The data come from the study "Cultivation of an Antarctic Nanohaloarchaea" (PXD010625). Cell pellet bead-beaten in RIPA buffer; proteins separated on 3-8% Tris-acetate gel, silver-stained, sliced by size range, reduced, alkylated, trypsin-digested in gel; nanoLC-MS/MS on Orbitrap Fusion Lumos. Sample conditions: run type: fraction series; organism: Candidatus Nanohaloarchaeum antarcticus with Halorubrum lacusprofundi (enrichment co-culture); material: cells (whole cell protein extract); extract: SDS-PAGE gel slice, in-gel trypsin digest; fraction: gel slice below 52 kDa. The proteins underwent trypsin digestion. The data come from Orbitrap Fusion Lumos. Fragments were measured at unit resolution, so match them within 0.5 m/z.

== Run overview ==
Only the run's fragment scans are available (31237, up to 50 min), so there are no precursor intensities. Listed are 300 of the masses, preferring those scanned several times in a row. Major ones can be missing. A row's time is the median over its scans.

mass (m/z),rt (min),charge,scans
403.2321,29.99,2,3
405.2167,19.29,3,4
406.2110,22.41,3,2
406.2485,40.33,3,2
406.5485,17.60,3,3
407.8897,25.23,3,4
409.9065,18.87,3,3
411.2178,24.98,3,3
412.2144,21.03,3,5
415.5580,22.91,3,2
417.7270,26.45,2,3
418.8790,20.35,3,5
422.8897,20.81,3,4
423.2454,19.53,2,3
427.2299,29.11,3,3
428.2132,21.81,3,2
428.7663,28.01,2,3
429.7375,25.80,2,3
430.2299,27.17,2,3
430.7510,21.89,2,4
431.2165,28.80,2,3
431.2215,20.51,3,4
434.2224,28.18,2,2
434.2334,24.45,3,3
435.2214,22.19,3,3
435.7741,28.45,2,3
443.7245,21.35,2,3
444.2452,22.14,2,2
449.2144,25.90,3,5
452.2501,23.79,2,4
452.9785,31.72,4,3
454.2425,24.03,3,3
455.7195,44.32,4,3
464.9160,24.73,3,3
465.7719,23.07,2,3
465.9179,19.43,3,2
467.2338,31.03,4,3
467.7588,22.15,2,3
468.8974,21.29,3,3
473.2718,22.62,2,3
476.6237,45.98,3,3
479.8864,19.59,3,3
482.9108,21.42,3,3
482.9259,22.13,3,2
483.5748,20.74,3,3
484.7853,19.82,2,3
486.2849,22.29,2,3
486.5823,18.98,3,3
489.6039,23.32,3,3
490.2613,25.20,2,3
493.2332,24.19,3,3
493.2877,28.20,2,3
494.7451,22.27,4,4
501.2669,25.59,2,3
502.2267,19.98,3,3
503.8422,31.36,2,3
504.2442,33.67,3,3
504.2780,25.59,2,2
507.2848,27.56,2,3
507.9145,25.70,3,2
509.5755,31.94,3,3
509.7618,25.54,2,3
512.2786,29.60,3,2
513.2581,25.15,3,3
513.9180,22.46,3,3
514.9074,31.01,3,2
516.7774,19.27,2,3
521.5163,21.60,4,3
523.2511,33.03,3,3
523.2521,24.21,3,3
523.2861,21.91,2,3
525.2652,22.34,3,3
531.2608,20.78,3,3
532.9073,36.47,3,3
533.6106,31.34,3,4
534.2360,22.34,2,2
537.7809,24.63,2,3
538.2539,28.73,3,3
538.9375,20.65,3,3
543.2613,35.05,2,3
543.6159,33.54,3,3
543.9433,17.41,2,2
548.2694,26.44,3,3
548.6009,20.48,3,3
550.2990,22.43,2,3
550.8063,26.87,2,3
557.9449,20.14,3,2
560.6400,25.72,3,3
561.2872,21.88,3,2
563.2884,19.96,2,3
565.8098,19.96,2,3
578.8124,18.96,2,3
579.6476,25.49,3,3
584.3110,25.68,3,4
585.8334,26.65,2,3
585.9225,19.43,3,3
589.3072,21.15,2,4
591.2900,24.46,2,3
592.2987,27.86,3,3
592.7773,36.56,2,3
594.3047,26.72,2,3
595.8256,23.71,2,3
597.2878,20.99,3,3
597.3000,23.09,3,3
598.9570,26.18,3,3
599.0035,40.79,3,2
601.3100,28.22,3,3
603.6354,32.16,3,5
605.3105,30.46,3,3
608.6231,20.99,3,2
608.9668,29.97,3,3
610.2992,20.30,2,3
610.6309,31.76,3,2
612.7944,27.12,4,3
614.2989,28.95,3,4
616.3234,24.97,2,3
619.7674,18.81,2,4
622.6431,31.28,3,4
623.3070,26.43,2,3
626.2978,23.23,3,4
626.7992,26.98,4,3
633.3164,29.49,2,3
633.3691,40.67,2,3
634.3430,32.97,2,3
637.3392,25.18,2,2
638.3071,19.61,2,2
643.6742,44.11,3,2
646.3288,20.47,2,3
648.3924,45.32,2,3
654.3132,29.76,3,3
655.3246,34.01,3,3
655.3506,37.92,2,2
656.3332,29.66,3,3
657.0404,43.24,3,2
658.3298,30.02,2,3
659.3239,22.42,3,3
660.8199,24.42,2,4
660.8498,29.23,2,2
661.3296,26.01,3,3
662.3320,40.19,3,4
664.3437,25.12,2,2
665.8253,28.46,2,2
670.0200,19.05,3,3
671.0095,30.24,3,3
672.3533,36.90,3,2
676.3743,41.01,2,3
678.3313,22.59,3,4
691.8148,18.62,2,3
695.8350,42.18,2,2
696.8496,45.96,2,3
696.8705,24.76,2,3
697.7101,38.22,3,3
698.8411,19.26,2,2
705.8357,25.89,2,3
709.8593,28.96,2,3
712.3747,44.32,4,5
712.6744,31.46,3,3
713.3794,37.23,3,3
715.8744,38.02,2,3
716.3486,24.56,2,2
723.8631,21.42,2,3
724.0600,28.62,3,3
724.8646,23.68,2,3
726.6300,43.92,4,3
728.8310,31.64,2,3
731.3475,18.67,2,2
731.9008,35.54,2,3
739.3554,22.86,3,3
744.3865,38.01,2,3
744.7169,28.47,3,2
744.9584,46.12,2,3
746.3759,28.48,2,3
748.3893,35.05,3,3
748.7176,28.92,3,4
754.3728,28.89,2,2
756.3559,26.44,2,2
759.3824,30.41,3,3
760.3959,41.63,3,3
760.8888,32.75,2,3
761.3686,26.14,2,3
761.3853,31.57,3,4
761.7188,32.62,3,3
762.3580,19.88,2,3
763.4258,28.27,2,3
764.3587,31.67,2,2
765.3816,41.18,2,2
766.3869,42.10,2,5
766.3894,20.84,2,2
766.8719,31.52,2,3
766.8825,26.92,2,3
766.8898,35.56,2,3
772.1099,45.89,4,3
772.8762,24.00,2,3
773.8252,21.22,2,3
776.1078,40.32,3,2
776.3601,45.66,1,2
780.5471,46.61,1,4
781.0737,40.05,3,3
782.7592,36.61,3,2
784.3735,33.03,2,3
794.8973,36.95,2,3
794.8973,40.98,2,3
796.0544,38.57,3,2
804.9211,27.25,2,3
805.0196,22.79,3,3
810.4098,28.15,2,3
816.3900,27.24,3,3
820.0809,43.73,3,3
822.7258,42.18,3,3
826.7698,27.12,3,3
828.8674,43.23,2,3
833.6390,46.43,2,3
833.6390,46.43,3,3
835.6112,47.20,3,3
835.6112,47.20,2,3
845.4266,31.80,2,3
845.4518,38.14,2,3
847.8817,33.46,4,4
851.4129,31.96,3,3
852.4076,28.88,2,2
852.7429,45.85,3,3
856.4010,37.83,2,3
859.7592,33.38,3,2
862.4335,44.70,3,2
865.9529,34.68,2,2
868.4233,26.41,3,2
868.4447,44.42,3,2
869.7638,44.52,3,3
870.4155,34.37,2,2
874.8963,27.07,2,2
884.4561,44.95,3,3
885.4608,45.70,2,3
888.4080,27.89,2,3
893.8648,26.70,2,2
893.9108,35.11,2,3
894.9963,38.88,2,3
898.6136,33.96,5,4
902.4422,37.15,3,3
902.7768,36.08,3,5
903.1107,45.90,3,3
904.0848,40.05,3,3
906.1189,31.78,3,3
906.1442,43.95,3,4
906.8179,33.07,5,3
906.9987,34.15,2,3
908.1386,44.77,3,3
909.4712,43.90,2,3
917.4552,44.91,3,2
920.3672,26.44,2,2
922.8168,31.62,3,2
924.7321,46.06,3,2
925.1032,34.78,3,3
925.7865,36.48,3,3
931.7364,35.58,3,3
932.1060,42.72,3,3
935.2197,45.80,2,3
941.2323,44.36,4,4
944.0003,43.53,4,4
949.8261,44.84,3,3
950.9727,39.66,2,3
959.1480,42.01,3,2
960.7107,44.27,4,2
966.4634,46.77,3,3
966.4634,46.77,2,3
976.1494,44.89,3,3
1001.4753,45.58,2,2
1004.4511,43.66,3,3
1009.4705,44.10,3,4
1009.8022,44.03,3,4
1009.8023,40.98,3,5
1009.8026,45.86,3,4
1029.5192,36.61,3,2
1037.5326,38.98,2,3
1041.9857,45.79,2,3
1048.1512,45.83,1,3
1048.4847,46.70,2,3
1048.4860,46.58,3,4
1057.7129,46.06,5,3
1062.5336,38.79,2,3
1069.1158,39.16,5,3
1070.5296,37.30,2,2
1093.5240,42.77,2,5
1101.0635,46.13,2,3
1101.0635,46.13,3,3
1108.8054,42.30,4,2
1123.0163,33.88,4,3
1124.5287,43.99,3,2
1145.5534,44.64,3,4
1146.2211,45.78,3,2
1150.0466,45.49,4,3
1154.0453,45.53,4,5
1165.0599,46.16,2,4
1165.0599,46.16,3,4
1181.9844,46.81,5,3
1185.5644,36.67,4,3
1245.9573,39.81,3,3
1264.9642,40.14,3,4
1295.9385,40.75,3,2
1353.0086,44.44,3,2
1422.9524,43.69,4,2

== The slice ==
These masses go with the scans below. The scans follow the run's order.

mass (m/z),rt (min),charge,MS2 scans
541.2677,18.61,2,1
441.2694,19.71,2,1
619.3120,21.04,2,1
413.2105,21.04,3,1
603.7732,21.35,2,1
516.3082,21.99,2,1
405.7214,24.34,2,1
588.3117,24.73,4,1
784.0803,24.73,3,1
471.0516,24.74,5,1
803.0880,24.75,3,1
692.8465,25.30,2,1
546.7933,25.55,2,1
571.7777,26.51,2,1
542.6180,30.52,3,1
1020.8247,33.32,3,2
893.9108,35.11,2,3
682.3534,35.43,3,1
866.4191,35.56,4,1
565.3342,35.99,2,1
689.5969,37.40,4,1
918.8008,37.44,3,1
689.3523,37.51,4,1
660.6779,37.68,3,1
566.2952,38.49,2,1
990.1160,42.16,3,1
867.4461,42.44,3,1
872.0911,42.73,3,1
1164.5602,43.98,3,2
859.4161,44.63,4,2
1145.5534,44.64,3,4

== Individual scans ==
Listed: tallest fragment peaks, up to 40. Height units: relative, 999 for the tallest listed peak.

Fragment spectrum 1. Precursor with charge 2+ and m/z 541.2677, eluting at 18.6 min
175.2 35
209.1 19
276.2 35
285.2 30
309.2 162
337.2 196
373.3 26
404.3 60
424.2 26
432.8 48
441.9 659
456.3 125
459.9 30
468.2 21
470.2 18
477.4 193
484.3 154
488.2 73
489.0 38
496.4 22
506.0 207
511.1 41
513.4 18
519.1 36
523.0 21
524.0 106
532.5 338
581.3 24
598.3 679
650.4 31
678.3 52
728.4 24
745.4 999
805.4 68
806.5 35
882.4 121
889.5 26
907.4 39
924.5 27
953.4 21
Plausible peptides:
#1 AGAHFGHQTR [secure, 99%]
Interpreted peaks:
y1	175.2
y2	276.2
a4	309.2
b4	337.2
y6 2+	373.3
y3	404.3
y7-H2O 2+	432.8
y7 2+	441.9
a5	456.3
y8 2+	477.4
b5	484.3
y9 2+	506.0
parent-H2O 2+	532.5
y5-NH3	581.3
y5	598.3
a7	650.4
b7	678.3
y6-NH3	728.4
y6	745.4
y7	882.4
b9-H2O	889.5
b9	907.4
y8	953.4

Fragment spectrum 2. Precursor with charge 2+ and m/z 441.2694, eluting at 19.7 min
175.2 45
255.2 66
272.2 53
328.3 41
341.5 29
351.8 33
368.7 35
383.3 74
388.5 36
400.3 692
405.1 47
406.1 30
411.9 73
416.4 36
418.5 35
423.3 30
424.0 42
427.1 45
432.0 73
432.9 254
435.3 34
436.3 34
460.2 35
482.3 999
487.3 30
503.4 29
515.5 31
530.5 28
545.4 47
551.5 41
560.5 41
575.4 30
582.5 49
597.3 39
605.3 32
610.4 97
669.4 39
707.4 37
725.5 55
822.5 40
Plausible peptides:
#1 RKDPIPR [secure, 99%]
Interpreted peaks:
y1	175.2
y2-NH3	255.2
y2	272.2
b3-NH3	383.3
b3	400.3
y4	482.3
y5	597.3
b5	610.4
y6	725.5

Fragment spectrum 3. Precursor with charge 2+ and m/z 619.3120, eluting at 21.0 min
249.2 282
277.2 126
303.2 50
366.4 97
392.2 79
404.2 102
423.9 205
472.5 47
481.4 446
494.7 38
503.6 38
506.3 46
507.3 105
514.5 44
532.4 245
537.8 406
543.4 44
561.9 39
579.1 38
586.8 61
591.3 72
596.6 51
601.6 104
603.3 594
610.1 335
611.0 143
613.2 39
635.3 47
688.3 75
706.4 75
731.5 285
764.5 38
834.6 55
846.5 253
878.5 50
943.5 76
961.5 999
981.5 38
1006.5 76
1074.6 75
Plausible peptides:
#1 YLDDKAQTAGR [secure, 99%]
Interpreted peaks:
a2	249.2
b2	277.2
y3	303.2
y7 2+	366.4
b3	392.2
y4	404.2
y8 2+	423.9
y9 2+	481.4
b4	507.3
y5-H2O	514.5
y5	532.4
y10 2+	537.8
y6	603.3
parent-H2O 2+	610.1
b5	635.3
b6-H2O	688.3
b6	706.4
y7	731.5
b7	834.6
y8	846.5
y9-H2O	943.5
y9	961.5
b9	1006.5
y10	1074.6

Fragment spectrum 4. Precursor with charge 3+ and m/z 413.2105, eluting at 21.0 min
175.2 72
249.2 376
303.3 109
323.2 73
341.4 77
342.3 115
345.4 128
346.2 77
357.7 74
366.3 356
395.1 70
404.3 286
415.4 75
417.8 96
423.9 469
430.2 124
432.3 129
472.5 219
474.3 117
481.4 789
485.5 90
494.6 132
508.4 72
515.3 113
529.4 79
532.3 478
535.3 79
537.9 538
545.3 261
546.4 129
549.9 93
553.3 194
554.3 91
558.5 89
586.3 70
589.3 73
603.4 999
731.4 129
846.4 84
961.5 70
The same neutral mass as scan 3, in a different charge state and at about the same time. Shared peaks include that scan's y6, y7, y7 2+, y8, y8 2+, y9, y9 2+ and y10 2+.
Plausible peptides:
#1 YLDDKAQTAGR [secure, 99%]
Interpreted peaks:
y1	175.2
a2	249.2
y3	303.3
y7 2+	366.3
y4	404.3
b7 2+	417.8
y8 2+	423.9
y9 2+	481.4
y5-NH3	515.3
y5 or b10 2+	532.3
y10 2+	537.9
y6-NH3	586.3
y6	603.4
y7	731.4
y8	846.4
y9	961.5

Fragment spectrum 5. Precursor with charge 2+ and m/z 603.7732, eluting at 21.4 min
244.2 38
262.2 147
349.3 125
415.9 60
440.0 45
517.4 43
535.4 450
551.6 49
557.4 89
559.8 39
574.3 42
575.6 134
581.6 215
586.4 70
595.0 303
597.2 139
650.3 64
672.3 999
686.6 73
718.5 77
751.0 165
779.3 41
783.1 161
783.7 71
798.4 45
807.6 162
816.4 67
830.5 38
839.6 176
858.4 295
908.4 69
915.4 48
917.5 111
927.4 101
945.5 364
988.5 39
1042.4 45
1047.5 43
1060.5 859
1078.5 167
Plausible peptides:
#1 AAREEDWSDK [secure, 99%]
Interpreted peaks:
y2-H2O	244.2
y2	262.2
y3	349.3
y4-H2O	517.4
y4	535.4
b5	557.4
parent-H2O 2+	595.0
y5	650.3
b6	672.3
y6	779.3
a7	830.5
b7	858.4
y7	908.4
a8	917.5
b8-H2O	927.4
b8	945.5
b9-H2O	1042.4
y8-NH3	1047.5
b9	1060.5

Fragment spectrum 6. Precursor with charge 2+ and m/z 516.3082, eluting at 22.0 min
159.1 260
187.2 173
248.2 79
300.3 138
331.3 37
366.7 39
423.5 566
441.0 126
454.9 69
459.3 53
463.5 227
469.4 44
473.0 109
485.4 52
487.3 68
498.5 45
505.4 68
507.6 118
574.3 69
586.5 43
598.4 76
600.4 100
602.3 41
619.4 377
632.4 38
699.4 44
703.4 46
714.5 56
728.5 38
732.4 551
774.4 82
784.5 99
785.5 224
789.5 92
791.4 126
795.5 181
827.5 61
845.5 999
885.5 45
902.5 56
Plausible peptides:
#1 SVLINKETK [secure, 99%]
Interpreted peaks:
a2	159.1
b2	187.2
y2	248.2
b3	300.3
y6 2+	366.7
y7 2+	423.5
y8 2+	473.0
y4-H2O	487.3
y4	505.4
parent-H2O 2+	507.6
y5-NH3	602.3
y5	619.4
y6-H2O	714.5
y6	732.4
b7	784.5
y7-H2O	827.5
y7	845.5
b8	885.5

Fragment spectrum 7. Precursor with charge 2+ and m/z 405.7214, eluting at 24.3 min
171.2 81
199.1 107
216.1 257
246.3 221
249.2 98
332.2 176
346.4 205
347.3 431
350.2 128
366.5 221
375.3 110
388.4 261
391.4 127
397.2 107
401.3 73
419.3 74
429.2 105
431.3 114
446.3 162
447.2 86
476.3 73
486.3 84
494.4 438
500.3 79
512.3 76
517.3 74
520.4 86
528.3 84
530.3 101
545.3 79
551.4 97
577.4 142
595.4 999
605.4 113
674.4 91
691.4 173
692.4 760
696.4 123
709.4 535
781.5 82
Plausible peptides:
#1 TNTFTVK [probable, 95%]
Interpreted peaks:
b2-NH3	199.1
b2	216.1
y2	246.3
y3	347.3
b4-H2O	446.3
y4-H2O	476.3
y4	494.4
y5-H2O	577.4
y5	595.4
y6-H2O	691.4
y6-NH3	692.4
y6	709.4

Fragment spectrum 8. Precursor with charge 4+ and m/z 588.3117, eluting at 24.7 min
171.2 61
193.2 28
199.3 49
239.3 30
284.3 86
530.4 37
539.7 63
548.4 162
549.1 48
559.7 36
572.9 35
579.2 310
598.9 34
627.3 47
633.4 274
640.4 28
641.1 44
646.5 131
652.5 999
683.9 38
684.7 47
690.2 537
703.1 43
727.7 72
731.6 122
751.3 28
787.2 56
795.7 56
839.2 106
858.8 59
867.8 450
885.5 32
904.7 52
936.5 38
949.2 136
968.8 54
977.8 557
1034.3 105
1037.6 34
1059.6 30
Plausible peptides:
#1 VAIIGYGSQGHAHANNLKESGVK [secure, 99%]
Interpreted peaks:
b2	171.2
b3	284.3
y10 2+	530.4
y11 2+	598.9
y18 3+	633.4
b13 2+ or a7	646.5
y19 3+	652.5
y13 2+	703.1
y14 2+	731.6
y16 2+	839.2
y17 2+	867.8
y18 2+	949.2
y19 2+	977.8
y20 2+	1034.3
y10	1059.6

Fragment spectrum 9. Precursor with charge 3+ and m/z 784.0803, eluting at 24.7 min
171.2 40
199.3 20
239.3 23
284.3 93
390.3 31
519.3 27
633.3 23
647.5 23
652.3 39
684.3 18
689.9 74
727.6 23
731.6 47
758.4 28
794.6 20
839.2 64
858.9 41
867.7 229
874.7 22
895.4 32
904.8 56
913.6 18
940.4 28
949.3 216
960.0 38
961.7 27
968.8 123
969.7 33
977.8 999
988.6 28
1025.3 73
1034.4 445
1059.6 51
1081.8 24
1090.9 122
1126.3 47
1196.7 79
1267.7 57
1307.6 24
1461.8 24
The same neutral mass as scan 8, at another charge and at about the same time. The peaks in common include scan 8's b3, y10, y14 2+, y16 2+, y17 2+, y18 2+, y19 2+ and y20 2+.
Plausible peptides:
#1 VAIIGYGSQGHAHANNLKESGVK [secure, 99%]
Interpreted peaks:
b2	171.2
b3	284.3
y4	390.3
y5	519.3
y6	647.5
y20 3+	689.9
y14 2+	731.6
y16 2+	839.2
y17 2+	867.7
y8	874.7
y18 2+	949.3
y19-H2O 2+	968.8
y19 2+	977.8
y9	988.6
y20 2+	1034.4
y10	1059.6
y21-H2O 2+	1081.8
y21 2+	1090.9
y22 2+	1126.3
y11	1196.7
y12	1267.7
y14	1461.8

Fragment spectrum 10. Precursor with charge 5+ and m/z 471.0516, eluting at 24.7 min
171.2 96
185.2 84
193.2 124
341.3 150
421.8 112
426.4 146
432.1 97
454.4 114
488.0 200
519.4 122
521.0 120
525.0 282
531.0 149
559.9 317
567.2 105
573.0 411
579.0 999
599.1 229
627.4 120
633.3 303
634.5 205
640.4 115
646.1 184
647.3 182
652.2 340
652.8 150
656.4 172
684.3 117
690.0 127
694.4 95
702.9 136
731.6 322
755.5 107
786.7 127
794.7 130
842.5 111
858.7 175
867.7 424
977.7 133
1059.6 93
Plausible peptides:
#1 VAIIGYGSQGHAHANNLKESGVK isolated at M+1 [secure, 99%]
Interpreted peaks:
b2	171.2
a5	426.4
b5	454.4
y14 3+	488.0
y5	519.4
y16 3+	559.9
y17 3+	579.0
y11 2+	599.1
y18 3+	633.3
y12 2+	634.5
y19 3+	652.2
b7-H2O	656.4
y20 3+	690.0
y13 2+	702.9
y14 2+	731.6
y17-H2O 2+	858.7
y17 2+	867.7
y19 2+	977.7
y10	1059.6

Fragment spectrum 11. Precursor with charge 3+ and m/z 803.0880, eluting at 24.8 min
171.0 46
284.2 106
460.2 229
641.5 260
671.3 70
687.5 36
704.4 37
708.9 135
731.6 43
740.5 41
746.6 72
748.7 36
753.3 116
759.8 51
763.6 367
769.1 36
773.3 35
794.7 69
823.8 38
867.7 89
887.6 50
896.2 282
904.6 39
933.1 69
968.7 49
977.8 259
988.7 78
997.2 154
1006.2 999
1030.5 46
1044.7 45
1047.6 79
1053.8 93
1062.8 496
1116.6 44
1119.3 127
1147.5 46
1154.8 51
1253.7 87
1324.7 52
Plausible peptides:
#1 VAIIGYGSQGHAHANNLKE[Carbamidomethyl]SGVK [uncertain, 40%]
#2 VAIIGYGSQGHAHANNLK[Carbamidomethyl]ESGVK [outside chance, 20%]
#3 VAIIGYGSQGHAH[Carbamidomethyl]ANNLKESGVK [outside chance, 5%]
Interpreted peaks, taking the likeliest candidate:
b2	171.0
b3	284.2
y19 3+	671.3
y6-NH3	687.5
y6	704.4
y20 3+	708.9
y13 2+	731.6
y21 3+	746.6
y14 2+	759.8
y15 2+	823.8
y16 2+	867.7
y17 2+	896.2
y18-H2O 2+	968.7
y18 2+	977.8
y19-H2O 2+	997.2
y19 2+	1006.2
y20 2+	1062.8
y10	1116.6
y21 2+	1119.3
y11	1253.7
y12	1324.7

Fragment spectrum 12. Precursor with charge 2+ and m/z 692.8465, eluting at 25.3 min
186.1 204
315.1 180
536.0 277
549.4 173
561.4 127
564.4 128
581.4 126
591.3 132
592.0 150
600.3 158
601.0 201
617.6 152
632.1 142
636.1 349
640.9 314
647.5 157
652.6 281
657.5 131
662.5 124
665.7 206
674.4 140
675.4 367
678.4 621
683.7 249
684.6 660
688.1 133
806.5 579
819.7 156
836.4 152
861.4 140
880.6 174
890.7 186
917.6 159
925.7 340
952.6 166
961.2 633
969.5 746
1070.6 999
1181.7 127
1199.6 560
Plausible peptides:
#1 NAETYKEQVFR [secure, 99%]
Interpreted peaks:
b2	186.1
b3	315.1
y8 2+	536.0
y4	549.4
y9 2+	600.3
y10 2+	636.1
y5	678.4
parent-H2O 2+	683.7
y6	806.5
b7	836.4
y7-NH3	952.6
y7	969.5
y8	1070.6
y9-H2O	1181.7
y9	1199.6

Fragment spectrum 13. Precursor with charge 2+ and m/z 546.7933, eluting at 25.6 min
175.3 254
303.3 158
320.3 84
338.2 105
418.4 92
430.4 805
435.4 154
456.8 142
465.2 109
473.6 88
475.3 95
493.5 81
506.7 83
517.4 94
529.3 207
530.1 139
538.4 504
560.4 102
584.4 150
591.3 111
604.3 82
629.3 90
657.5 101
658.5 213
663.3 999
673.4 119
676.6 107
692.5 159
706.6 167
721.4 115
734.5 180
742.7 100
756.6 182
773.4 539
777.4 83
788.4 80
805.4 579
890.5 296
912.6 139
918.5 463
Plausible peptides:
#1 YRDLDAAIR [secure, 99%]
Interpreted peaks:
y1	175.3
b2-NH3	303.3
b2	320.3
y4	430.4
b3	435.4
y6	658.5
b5	663.3
b6	734.5
y7	773.4
b7-NH3	788.4
b7	805.4
a8	890.5
y8-NH3	912.6
b8	918.5

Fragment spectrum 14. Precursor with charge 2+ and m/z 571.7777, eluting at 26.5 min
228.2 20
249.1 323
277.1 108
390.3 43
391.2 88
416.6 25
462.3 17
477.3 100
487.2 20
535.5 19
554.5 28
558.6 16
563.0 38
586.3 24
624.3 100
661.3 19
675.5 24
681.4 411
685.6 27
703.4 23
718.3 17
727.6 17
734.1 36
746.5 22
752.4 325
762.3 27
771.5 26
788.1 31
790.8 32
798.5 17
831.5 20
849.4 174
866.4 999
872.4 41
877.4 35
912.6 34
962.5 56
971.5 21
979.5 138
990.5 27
Plausible peptides:
#1 YLNAGFSGGEK [secure, 99%]
Interpreted peaks:
a2	249.1
b2	277.1
y4	390.3
b3	391.2
b4	462.3
y5	477.3
parent-H2O 2+	563.0
y6	624.3
y7	681.4
y8	752.4
b9-H2O or y9-NH3	849.4
y9	866.4
y10-NH3	962.5
y10	979.5

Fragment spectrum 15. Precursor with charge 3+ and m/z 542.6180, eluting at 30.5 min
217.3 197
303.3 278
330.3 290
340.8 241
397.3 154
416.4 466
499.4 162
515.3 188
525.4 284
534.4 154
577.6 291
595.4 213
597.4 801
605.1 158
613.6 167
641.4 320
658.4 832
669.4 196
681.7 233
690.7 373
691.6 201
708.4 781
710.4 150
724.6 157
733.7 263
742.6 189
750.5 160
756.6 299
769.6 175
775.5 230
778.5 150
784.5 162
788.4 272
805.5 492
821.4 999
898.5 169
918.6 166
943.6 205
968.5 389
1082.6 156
Plausible peptides:
#1 AAEEHGLLFNQIQR [secure, 99%]
Interpreted peaks:
y2	303.3
y3	416.4
b6	595.4
y10 2+	613.6
y5-NH3	641.4
y5	658.4
b7	708.4
y12 2+	742.6
y6-NH3	788.4
y6	805.5
b8	821.4
y7	918.6
b9	968.5
b10	1082.6

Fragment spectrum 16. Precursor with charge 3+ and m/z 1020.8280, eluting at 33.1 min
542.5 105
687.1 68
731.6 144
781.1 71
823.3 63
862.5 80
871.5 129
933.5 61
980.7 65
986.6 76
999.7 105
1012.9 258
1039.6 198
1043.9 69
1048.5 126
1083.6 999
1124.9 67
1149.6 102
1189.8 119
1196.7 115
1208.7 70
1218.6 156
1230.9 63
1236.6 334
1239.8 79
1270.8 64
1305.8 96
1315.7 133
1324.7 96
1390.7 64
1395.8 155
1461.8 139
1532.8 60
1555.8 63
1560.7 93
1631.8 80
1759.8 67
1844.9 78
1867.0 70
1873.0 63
Plausible peptides:
#1 ASEGDRVFADTSPGAVAQIPDQLDVTGM[Carbamidomethyl]R [outside chance, 15%]
#2 ASEGDRVFADTSPGAVAQIPD[Carbamidomethyl]QLDVTGMR [outside chance, 10%]
#3 ASEGDRVFADTSPGAVAQIPDQLD[Carbamidomethyl]VTGMR [outside chance, 10%]
Interpreted peaks, taking the likeliest candidate:
b15 2+	731.6
b16 2+	781.1
b8	862.5
b18-H2O 2+	871.5
b9	933.5
b10	1048.5
b11	1149.6
a12	1208.7
b12-H2O	1218.6
b12	1236.6
b25 2+	1270.8
b13-H2O	1315.7
b14	1390.7
b15	1461.8
b16	1560.7
b17	1631.8
b18	1759.8
a19	1844.9
b19	1873.0

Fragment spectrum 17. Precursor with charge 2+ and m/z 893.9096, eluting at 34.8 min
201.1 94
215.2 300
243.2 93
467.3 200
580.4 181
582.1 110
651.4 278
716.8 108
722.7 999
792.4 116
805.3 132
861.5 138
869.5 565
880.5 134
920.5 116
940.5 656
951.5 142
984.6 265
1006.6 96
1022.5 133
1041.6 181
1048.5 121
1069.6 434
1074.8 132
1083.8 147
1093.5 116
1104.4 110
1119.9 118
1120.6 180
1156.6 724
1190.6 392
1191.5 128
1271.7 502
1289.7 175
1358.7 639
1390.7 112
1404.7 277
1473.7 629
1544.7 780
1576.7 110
Plausible peptides:
#1 EIADSDSEAFAALYER [secure, 99%]
Interpreted peaks:
a2	215.2
b2	243.2
y3	467.3
y4	580.4
y5	651.4
y7	869.5
y8	940.5
y9	1069.6
y10	1156.6
y11	1271.7
y12	1358.7
y13	1473.7
y14	1544.7

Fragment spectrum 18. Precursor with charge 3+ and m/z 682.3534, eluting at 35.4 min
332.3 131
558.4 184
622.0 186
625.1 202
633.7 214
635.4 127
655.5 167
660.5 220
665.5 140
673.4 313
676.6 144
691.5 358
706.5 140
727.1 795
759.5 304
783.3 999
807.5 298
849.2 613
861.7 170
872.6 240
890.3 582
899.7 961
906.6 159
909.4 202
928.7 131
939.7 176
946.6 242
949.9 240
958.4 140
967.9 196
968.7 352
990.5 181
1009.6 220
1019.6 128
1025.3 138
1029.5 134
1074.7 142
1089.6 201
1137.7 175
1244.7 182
Plausible peptides:
#1 FTTMLADQGAHIVGIDISR [probable, 85%]
Interpreted peaks:
b3-H2O	332.3
y12 2+ or y18 3+	633.7
y6	660.5
b6	665.5
parent-H2O 3+	676.6
y7	759.5
y15 2+	783.3
y8	872.6
y17-H2O 2+ or b8-H2O	890.3
y18 2+	949.9
y9	1009.6
y11	1137.7

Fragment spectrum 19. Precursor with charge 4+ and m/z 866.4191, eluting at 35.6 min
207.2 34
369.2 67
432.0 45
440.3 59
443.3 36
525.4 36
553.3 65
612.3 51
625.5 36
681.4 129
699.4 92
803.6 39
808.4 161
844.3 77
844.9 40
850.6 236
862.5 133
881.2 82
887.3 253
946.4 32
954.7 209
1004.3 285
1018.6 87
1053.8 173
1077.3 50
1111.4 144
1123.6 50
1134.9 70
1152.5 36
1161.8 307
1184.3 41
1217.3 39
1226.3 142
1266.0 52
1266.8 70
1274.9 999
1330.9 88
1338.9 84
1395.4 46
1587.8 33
Plausible peptides:
#1 AYPGVDALQPETDVVFLRENTEGVYSGHENR [secure, 99%]
Interpreted peaks:
a2	207.2
y7 2+	432.0
y5	612.3
y6-H2O	681.4
y6	699.4
y7	862.5
y15 2+	881.2
y16 2+	954.7
y17 2+	1004.3
y9	1018.6
y18 2+	1053.8
y29 3+	1077.3
y19 2+	1111.4
b11-H2O	1123.6
y20 2+	1161.8
y21-H2O 2+	1217.3
y21 2+	1226.3
y22 2+	1274.9
y23 2+	1338.9
y24 2+	1395.4
b29 2+	1587.8

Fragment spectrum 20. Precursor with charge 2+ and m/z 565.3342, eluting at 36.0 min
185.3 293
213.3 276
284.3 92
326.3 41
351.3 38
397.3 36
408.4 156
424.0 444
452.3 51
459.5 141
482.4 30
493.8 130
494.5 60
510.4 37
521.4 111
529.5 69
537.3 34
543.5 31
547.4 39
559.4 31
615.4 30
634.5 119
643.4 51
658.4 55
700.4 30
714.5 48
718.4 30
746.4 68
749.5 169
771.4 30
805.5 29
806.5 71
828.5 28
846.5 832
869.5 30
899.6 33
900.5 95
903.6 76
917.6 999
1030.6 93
Plausible peptides:
#1 VIAPDLIGFGK [secure, 99%]
Interpreted peaks:
a2	185.3
b2	213.3
b3	284.3
y3	351.3
y4	408.4
y8 2+	424.0
y9 2+	459.5
y5	521.4
y6	634.5
y7	749.5
y8-H2O	828.5
y8	846.5
y9-H2O	899.6
y9-NH3	900.5
y9	917.6
y10	1030.6

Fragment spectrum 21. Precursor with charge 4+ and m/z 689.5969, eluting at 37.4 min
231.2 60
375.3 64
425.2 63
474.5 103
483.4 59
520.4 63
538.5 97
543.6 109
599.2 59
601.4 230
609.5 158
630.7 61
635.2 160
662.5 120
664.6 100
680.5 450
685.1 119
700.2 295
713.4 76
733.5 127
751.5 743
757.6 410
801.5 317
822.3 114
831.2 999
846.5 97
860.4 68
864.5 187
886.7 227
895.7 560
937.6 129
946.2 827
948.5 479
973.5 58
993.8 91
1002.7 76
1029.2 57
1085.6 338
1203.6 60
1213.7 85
Plausible peptides:
#1 TVHSLAAALTEFDAN[Deamidated]QHFISPESLR [favoured, 80%]
#2 TVHSLAAALTEFDANQ[Deamidated]HFISPESLR [outside chance, 15%]
Interpreted peaks, taking the likeliest candidate:
y3	375.3
b4	425.2
b10 2+	483.4
b5-H2O	520.4
b5	538.5
y9 2+	543.6
y5	601.4
b6	609.5
b7-H2O	662.5
b7	680.5
b8-H2O	733.5
b8	751.5
y13 2+	757.6
y7	801.5
y14 2+	831.2
b9-H2O or y23-H2O 3+	846.5
b9	864.5
b17-H2O 2+ or y15 2+	895.7
a10 or y16-H2O 2+	937.6
y16 2+	946.2
y8	948.5
y9	1085.6
y10	1213.7

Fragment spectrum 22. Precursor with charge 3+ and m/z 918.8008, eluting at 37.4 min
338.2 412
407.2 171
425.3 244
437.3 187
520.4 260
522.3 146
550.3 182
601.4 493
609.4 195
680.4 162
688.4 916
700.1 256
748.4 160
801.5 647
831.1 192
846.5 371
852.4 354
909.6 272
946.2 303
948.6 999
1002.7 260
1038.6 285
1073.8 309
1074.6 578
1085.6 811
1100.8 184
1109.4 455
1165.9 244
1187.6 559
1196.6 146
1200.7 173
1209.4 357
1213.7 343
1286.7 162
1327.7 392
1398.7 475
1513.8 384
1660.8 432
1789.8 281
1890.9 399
Plausible peptides:
#1 TVHSLAAALTEFDANQHFISPESLR [secure, 99%]
Interpreted peaks:
b3	338.2
b4-H2O	407.2
b4	425.3
b5-H2O	520.4
y5	601.4
b6	609.4
b7	680.4
y6	688.4
y12 2+	700.1
y13-H2O 2+	748.4
y7	801.5
y14 2+	831.1
y23 3+	852.4
y16 2+	946.2
y8	948.6
y17 2+	1002.7
y19 2+	1073.8
y9	1085.6
y20 2+	1109.4
y21 2+	1165.9
y10-NH3	1196.6
y22 2+	1209.4
y10	1213.7
y11	1327.7
y12	1398.7
y13	1513.8
y14	1660.8
y15	1789.8
y16	1890.9

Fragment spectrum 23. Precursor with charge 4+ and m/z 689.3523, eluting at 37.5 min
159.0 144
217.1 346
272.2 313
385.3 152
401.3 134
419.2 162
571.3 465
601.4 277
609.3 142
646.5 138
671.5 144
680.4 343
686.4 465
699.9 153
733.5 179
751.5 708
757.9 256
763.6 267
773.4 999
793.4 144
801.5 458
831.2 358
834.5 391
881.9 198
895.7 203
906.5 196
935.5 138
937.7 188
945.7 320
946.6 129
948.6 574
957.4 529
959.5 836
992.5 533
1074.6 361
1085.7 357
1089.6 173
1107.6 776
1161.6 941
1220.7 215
Same neutral mass as scan 22, in a different charge state and at about the same time. Shared peaks include that scan's b7, y5, y7, y8, y9, y12 2+, y14 2+ and y16 2+.
Plausible peptides:
#1 TVHSLAAALTEFDANQHFISPESLR [secure, 99%]
Interpreted peaks:
y7 2+	401.3
y5	601.4
b6	609.3
y6-NH3	671.5
b7	680.4
y12 2+	699.9
b8-H2O	733.5
b8	751.5
y13 2+	757.9
y7	801.5
y14 2+	831.2
y15 2+	895.7
y16 2+	945.7
y8	948.6
y9	1085.7

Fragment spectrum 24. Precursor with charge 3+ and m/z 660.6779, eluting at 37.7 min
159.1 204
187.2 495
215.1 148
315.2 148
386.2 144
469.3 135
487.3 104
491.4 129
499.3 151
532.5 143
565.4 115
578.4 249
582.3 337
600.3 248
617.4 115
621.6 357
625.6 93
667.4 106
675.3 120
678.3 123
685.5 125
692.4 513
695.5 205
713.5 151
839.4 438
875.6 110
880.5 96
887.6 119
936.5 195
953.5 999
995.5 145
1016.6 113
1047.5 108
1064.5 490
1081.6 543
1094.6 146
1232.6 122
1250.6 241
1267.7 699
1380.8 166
Plausible peptides: unknown

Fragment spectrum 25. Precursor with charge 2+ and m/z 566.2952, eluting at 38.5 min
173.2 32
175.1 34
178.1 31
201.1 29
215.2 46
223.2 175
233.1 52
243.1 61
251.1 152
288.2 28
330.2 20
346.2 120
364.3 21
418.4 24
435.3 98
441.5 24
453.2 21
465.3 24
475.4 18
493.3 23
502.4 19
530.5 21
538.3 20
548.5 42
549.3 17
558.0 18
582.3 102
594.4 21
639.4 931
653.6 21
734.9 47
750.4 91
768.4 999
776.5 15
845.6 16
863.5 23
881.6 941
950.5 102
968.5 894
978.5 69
Plausible peptides:
#1 YSLEGFFIR [secure, 99%]
Interpreted peaks:
y1	175.1
a2	223.2
b2-H2O	233.1
b2	251.1
y2	288.2
b3-H2O	346.2
b3	364.3
y3-NH3	418.4
y3	435.3
y7 2+	441.5
a4	465.3
b4	493.3
y4	582.3
y5	639.4
y6-H2O	750.4
y6	768.4
y7-H2O	863.5
y7	881.6
y8-H2O	950.5
y8	968.5

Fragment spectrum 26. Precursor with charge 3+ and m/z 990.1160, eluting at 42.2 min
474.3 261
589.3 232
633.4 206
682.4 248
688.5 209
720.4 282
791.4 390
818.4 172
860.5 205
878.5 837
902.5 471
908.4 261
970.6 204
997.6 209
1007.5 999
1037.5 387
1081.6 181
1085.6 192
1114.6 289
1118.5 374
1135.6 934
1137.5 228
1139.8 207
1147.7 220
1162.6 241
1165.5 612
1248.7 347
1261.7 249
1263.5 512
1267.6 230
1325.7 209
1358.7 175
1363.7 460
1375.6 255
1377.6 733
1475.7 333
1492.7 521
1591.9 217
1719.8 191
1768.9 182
Plausible peptides:
#1 DPSFDADEKEEIVEDLQESAMDVISR isolated at M+1 [secure, 99%]
Interpreted peaks:
y4	474.3
y5	589.3
b6	633.4
y12 2+	682.4
y6	720.4
y7	791.4
b15 2+	860.5
y8	878.5
y9	1007.5
y10-NH3	1118.5
y10	1135.6
y11	1248.7
b11	1263.5
y23-H2O 2+	1325.7
b12-H2O	1358.7
y12	1363.7
b13	1475.7
y13	1492.7
y14	1591.9
b15	1719.8

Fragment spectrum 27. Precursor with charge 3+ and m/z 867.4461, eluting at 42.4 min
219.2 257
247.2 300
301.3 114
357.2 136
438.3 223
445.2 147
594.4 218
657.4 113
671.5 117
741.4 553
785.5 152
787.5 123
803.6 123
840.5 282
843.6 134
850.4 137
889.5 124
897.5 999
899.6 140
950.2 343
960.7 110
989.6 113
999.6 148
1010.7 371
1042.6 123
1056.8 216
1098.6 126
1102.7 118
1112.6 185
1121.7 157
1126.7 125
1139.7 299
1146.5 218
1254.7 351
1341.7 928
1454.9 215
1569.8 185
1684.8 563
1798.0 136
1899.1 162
Plausible peptides:
#1 VFIQDVTIDDISDELGVFGVHGPK [secure, 99%]
Interpreted peaks:
a2	219.2
b2	247.2
y3	301.3
y4	438.3
y6	594.4
y13 2+	671.5
y7	741.4
b7-H2O or y15 2+	785.5
b7	803.6
y8	840.5
y9	897.5
y17 2+ or b8-NH3	899.6
y18 2+	950.2
y19 2+	999.6
y10	1010.7
y20 2+	1056.8
y11	1139.7
b10	1146.5
y12	1254.7
y13	1341.7
y14	1454.9
y15	1569.8
y16	1684.8
y17	1798.0
y18	1899.1

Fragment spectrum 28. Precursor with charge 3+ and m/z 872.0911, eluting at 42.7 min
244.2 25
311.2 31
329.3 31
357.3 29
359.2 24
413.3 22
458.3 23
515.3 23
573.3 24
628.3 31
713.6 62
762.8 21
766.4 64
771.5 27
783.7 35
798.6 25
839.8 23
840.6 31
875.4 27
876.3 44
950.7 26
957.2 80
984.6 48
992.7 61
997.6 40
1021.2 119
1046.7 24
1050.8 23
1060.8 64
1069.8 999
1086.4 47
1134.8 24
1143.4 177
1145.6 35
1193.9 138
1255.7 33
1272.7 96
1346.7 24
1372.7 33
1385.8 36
Plausible peptides:
#1 AGVTFPGAYALMATAYFDAYGGSRR isolated at M+1 [probable, 90%]
Interpreted peaks:
b4-H2O	311.2
b4	329.3
b6	573.3
y7	766.4
y14 2+	783.7
y15 2+	839.8
y16 2+	875.4
y17 2+	957.2
y18 2+	992.7
y19 2+	1021.2
y20 2+	1069.8
y21 2+	1143.4
y22 2+	1193.9

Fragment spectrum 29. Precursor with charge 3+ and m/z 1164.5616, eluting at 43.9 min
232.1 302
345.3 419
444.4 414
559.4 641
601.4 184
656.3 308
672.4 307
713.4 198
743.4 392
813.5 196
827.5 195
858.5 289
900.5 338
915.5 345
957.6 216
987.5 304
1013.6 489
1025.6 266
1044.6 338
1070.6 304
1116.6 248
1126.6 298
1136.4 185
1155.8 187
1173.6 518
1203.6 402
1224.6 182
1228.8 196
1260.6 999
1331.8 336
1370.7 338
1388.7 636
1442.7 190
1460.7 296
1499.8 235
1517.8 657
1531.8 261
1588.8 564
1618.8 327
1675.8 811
Plausible peptides:
#1 AEVQDIDEIIVSLGGNYSAEQSEED[Carbamidomethyl]AIDVLGR [outside chance, 30%]
#2 AEVQDIDEIIVSLGGNYSAEQSEE[Carbamidomethyl]DAIDVLGR [outside chance, 20%]
#3 AEVQDIDEIIVSLGGNYSAEQSE[Carbamidomethyl]EDAIDVLGR [outside chance, 20%]
Interpreted peaks, taking the likeliest candidate:
y2	232.1
y3	345.3
y4	444.4
y5	559.4
b6	656.3
y6	672.4
b13 2+	713.4
y7	743.4
b16 2+	827.5
b8	900.5
y8	915.5
b9	1013.6
y9	1044.6
b21 2+	1116.6
b10	1126.6
y10	1173.6
b23 2+	1224.6
y11	1260.6
y12-H2O	1370.7
y12	1388.7
y13-H2O	1499.8
y13	1517.8
y14	1588.8
y15	1675.8

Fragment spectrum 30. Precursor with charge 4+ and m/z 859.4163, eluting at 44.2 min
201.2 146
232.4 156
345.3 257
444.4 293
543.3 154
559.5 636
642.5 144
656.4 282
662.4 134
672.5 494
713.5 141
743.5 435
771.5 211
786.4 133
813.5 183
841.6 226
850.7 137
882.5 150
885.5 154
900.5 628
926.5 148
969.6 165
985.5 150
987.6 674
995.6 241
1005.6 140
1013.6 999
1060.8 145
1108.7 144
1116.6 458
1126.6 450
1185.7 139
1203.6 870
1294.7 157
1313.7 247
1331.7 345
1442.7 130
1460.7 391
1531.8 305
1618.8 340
Plausible peptides:
#1 AEVQDIDEIIVSLGGNYSAEQSEEDAIDVLGR [secure, 99%]
Interpreted peaks:
b2	201.2
y2	232.4
y3	345.3
y4	444.4
b5	543.3
y5	559.5
b6	656.4
y6	672.5
b13 2+	713.5
y7	743.5
b7	771.5
y8-NH3	841.6
b8-H2O or y16-H2O 2+	882.5
b8	900.5
y9-H2O	969.6
a9	985.5
y9	987.6
b9-H2O	995.6
y19 2+	1005.6
b9	1013.6
b10-H2O	1108.7
y10	1116.6
b10	1126.6
y11-H2O	1185.7
y11	1203.6
b12-H2O	1294.7
y12-H2O	1313.7
y12	1331.7
y13-H2O	1442.7
y13	1460.7
y14	1531.8
y15	1618.8

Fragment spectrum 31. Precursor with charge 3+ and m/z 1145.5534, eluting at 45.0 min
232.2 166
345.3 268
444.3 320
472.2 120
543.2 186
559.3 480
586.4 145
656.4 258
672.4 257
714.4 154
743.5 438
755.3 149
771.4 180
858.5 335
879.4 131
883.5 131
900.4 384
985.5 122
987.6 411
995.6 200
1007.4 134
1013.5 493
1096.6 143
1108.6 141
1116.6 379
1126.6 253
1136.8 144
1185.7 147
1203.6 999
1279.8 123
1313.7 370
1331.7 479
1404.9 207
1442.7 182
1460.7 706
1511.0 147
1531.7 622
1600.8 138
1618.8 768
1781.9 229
The same neutral mass as scan 30, at another charge. Shared peaks include scan 30's y7, y9, y10, y11, y12, y13, y14 and y15.
Plausible peptides:
#1 AEVQDIDEIIVSLGGNYSAEQSEEDAIDVLGR [secure, 99%]
Interpreted peaks:
y2	232.2
y3	345.3
y4	444.3
b5	543.2
y5	559.3
b6	656.4
y6	672.4
y7	743.5
b7	771.4
y8	858.5
b8	900.4
a9	985.5
y9	987.6
b9-H2O	995.6
b9	1013.5
y21-H2O 2+	1096.6
b10-H2O	1108.6
y10	1116.6
b10	1126.6
y11-H2O	1185.7
y11	1203.6
y12-H2O	1313.7
y12	1331.7
y13-H2O	1442.7
y13	1460.7
y14	1531.7
y15-H2O	1600.8
y15	1618.8
y16	1781.9

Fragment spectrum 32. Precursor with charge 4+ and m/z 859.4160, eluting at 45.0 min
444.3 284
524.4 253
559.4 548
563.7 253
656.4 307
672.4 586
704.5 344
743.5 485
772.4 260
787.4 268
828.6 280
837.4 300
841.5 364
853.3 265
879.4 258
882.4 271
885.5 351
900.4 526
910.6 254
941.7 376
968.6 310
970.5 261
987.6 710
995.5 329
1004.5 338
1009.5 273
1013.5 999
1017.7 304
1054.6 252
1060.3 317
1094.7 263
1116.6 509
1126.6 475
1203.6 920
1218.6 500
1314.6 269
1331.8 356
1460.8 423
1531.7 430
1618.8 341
The same precursor as scan 30. The peaks in common include scan 30's y7, y9, y10, y11, y12, y13, y14 and y15.
Plausible peptides:
#1 AEVQDIDEIIVSLGGNYSAEQSEEDAIDVLGR [probable, 90%]
Interpreted peaks:
y4	444.3
y5	559.4
b6	656.4
y6	672.4
y7	743.5
y8-NH3	841.5
b8-H2O or y16-H2O 2+	882.4
b8	900.4
y9-NH3	970.5
y9	987.6
b9-H2O	995.5
b9	1013.5
y10	1116.6
b10	1126.6
y11	1203.6
y12-NH3	1314.6
y12	1331.8
y13	1460.8
y14	1531.7
y15	1618.8

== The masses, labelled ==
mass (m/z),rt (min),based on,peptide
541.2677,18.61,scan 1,AGAHFGHQTR
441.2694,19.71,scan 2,RKDPIPR
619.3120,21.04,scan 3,YLDDKAQTAGR
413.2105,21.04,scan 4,YLDDKAQTAGR
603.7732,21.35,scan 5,AAREEDWSDK
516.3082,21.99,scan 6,SVLINKETK
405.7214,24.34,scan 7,TNTFTVK
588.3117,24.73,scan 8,VAIIGYGSQGHAHANNLKESGVK
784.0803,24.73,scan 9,VAIIGYGSQGHAHANNLKESGVK
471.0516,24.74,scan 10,VAIIGYGSQGHAHANNLKESGVK isolated at M+1
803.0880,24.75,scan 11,VAIIGYGSQGHAHANNLKE[Carbamidomethyl]SGVK (only a guess)
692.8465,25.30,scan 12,NAETYKEQVFR
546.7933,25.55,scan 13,YRDLDAAIR
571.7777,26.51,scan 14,YLNAGFSGGEK
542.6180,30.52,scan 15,AAEEHGLLFNQIQR
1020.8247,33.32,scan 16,ASEGDRVFADTSPGAVAQIPDQLDVTGM[Carbamidomethyl]R (only a guess)
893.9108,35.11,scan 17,EIADSDSEAFAALYER
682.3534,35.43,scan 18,FTTMLADQGAHIVGIDISR
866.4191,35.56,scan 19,AYPGVDALQPETDVVFLRENTEGVYSGHENR
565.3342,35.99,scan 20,VIAPDLIGFGK
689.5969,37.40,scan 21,TVHSLAAALTEFDAN[Deamidated]QHFISPESLR (site uncertain)
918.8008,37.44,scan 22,TVHSLAAALTEFDANQHFISPESLR
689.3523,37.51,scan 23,TVHSLAAALTEFDANQHFISPESLR
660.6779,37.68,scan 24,unknown
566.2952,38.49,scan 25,YSLEGFFIR
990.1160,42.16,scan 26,DPSFDADEKEEIVEDLQESAMDVISR isolated at M+1
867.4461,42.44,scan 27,VFIQDVTIDDISDELGVFGVHGPK
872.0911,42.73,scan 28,AGVTFPGAYALMATAYFDAYGGSRR isolated at M+1
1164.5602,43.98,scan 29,AEVQDIDEIIVSLGGNYSAEQSEED[Carbamidomethyl]AIDVLGR (only a guess)
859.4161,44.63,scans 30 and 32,AEVQDIDEIIVSLGGNYSAEQSEEDAIDVLGR
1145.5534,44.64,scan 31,AEVQDIDEIIVSLGGNYSAEQSEEDAIDVLGR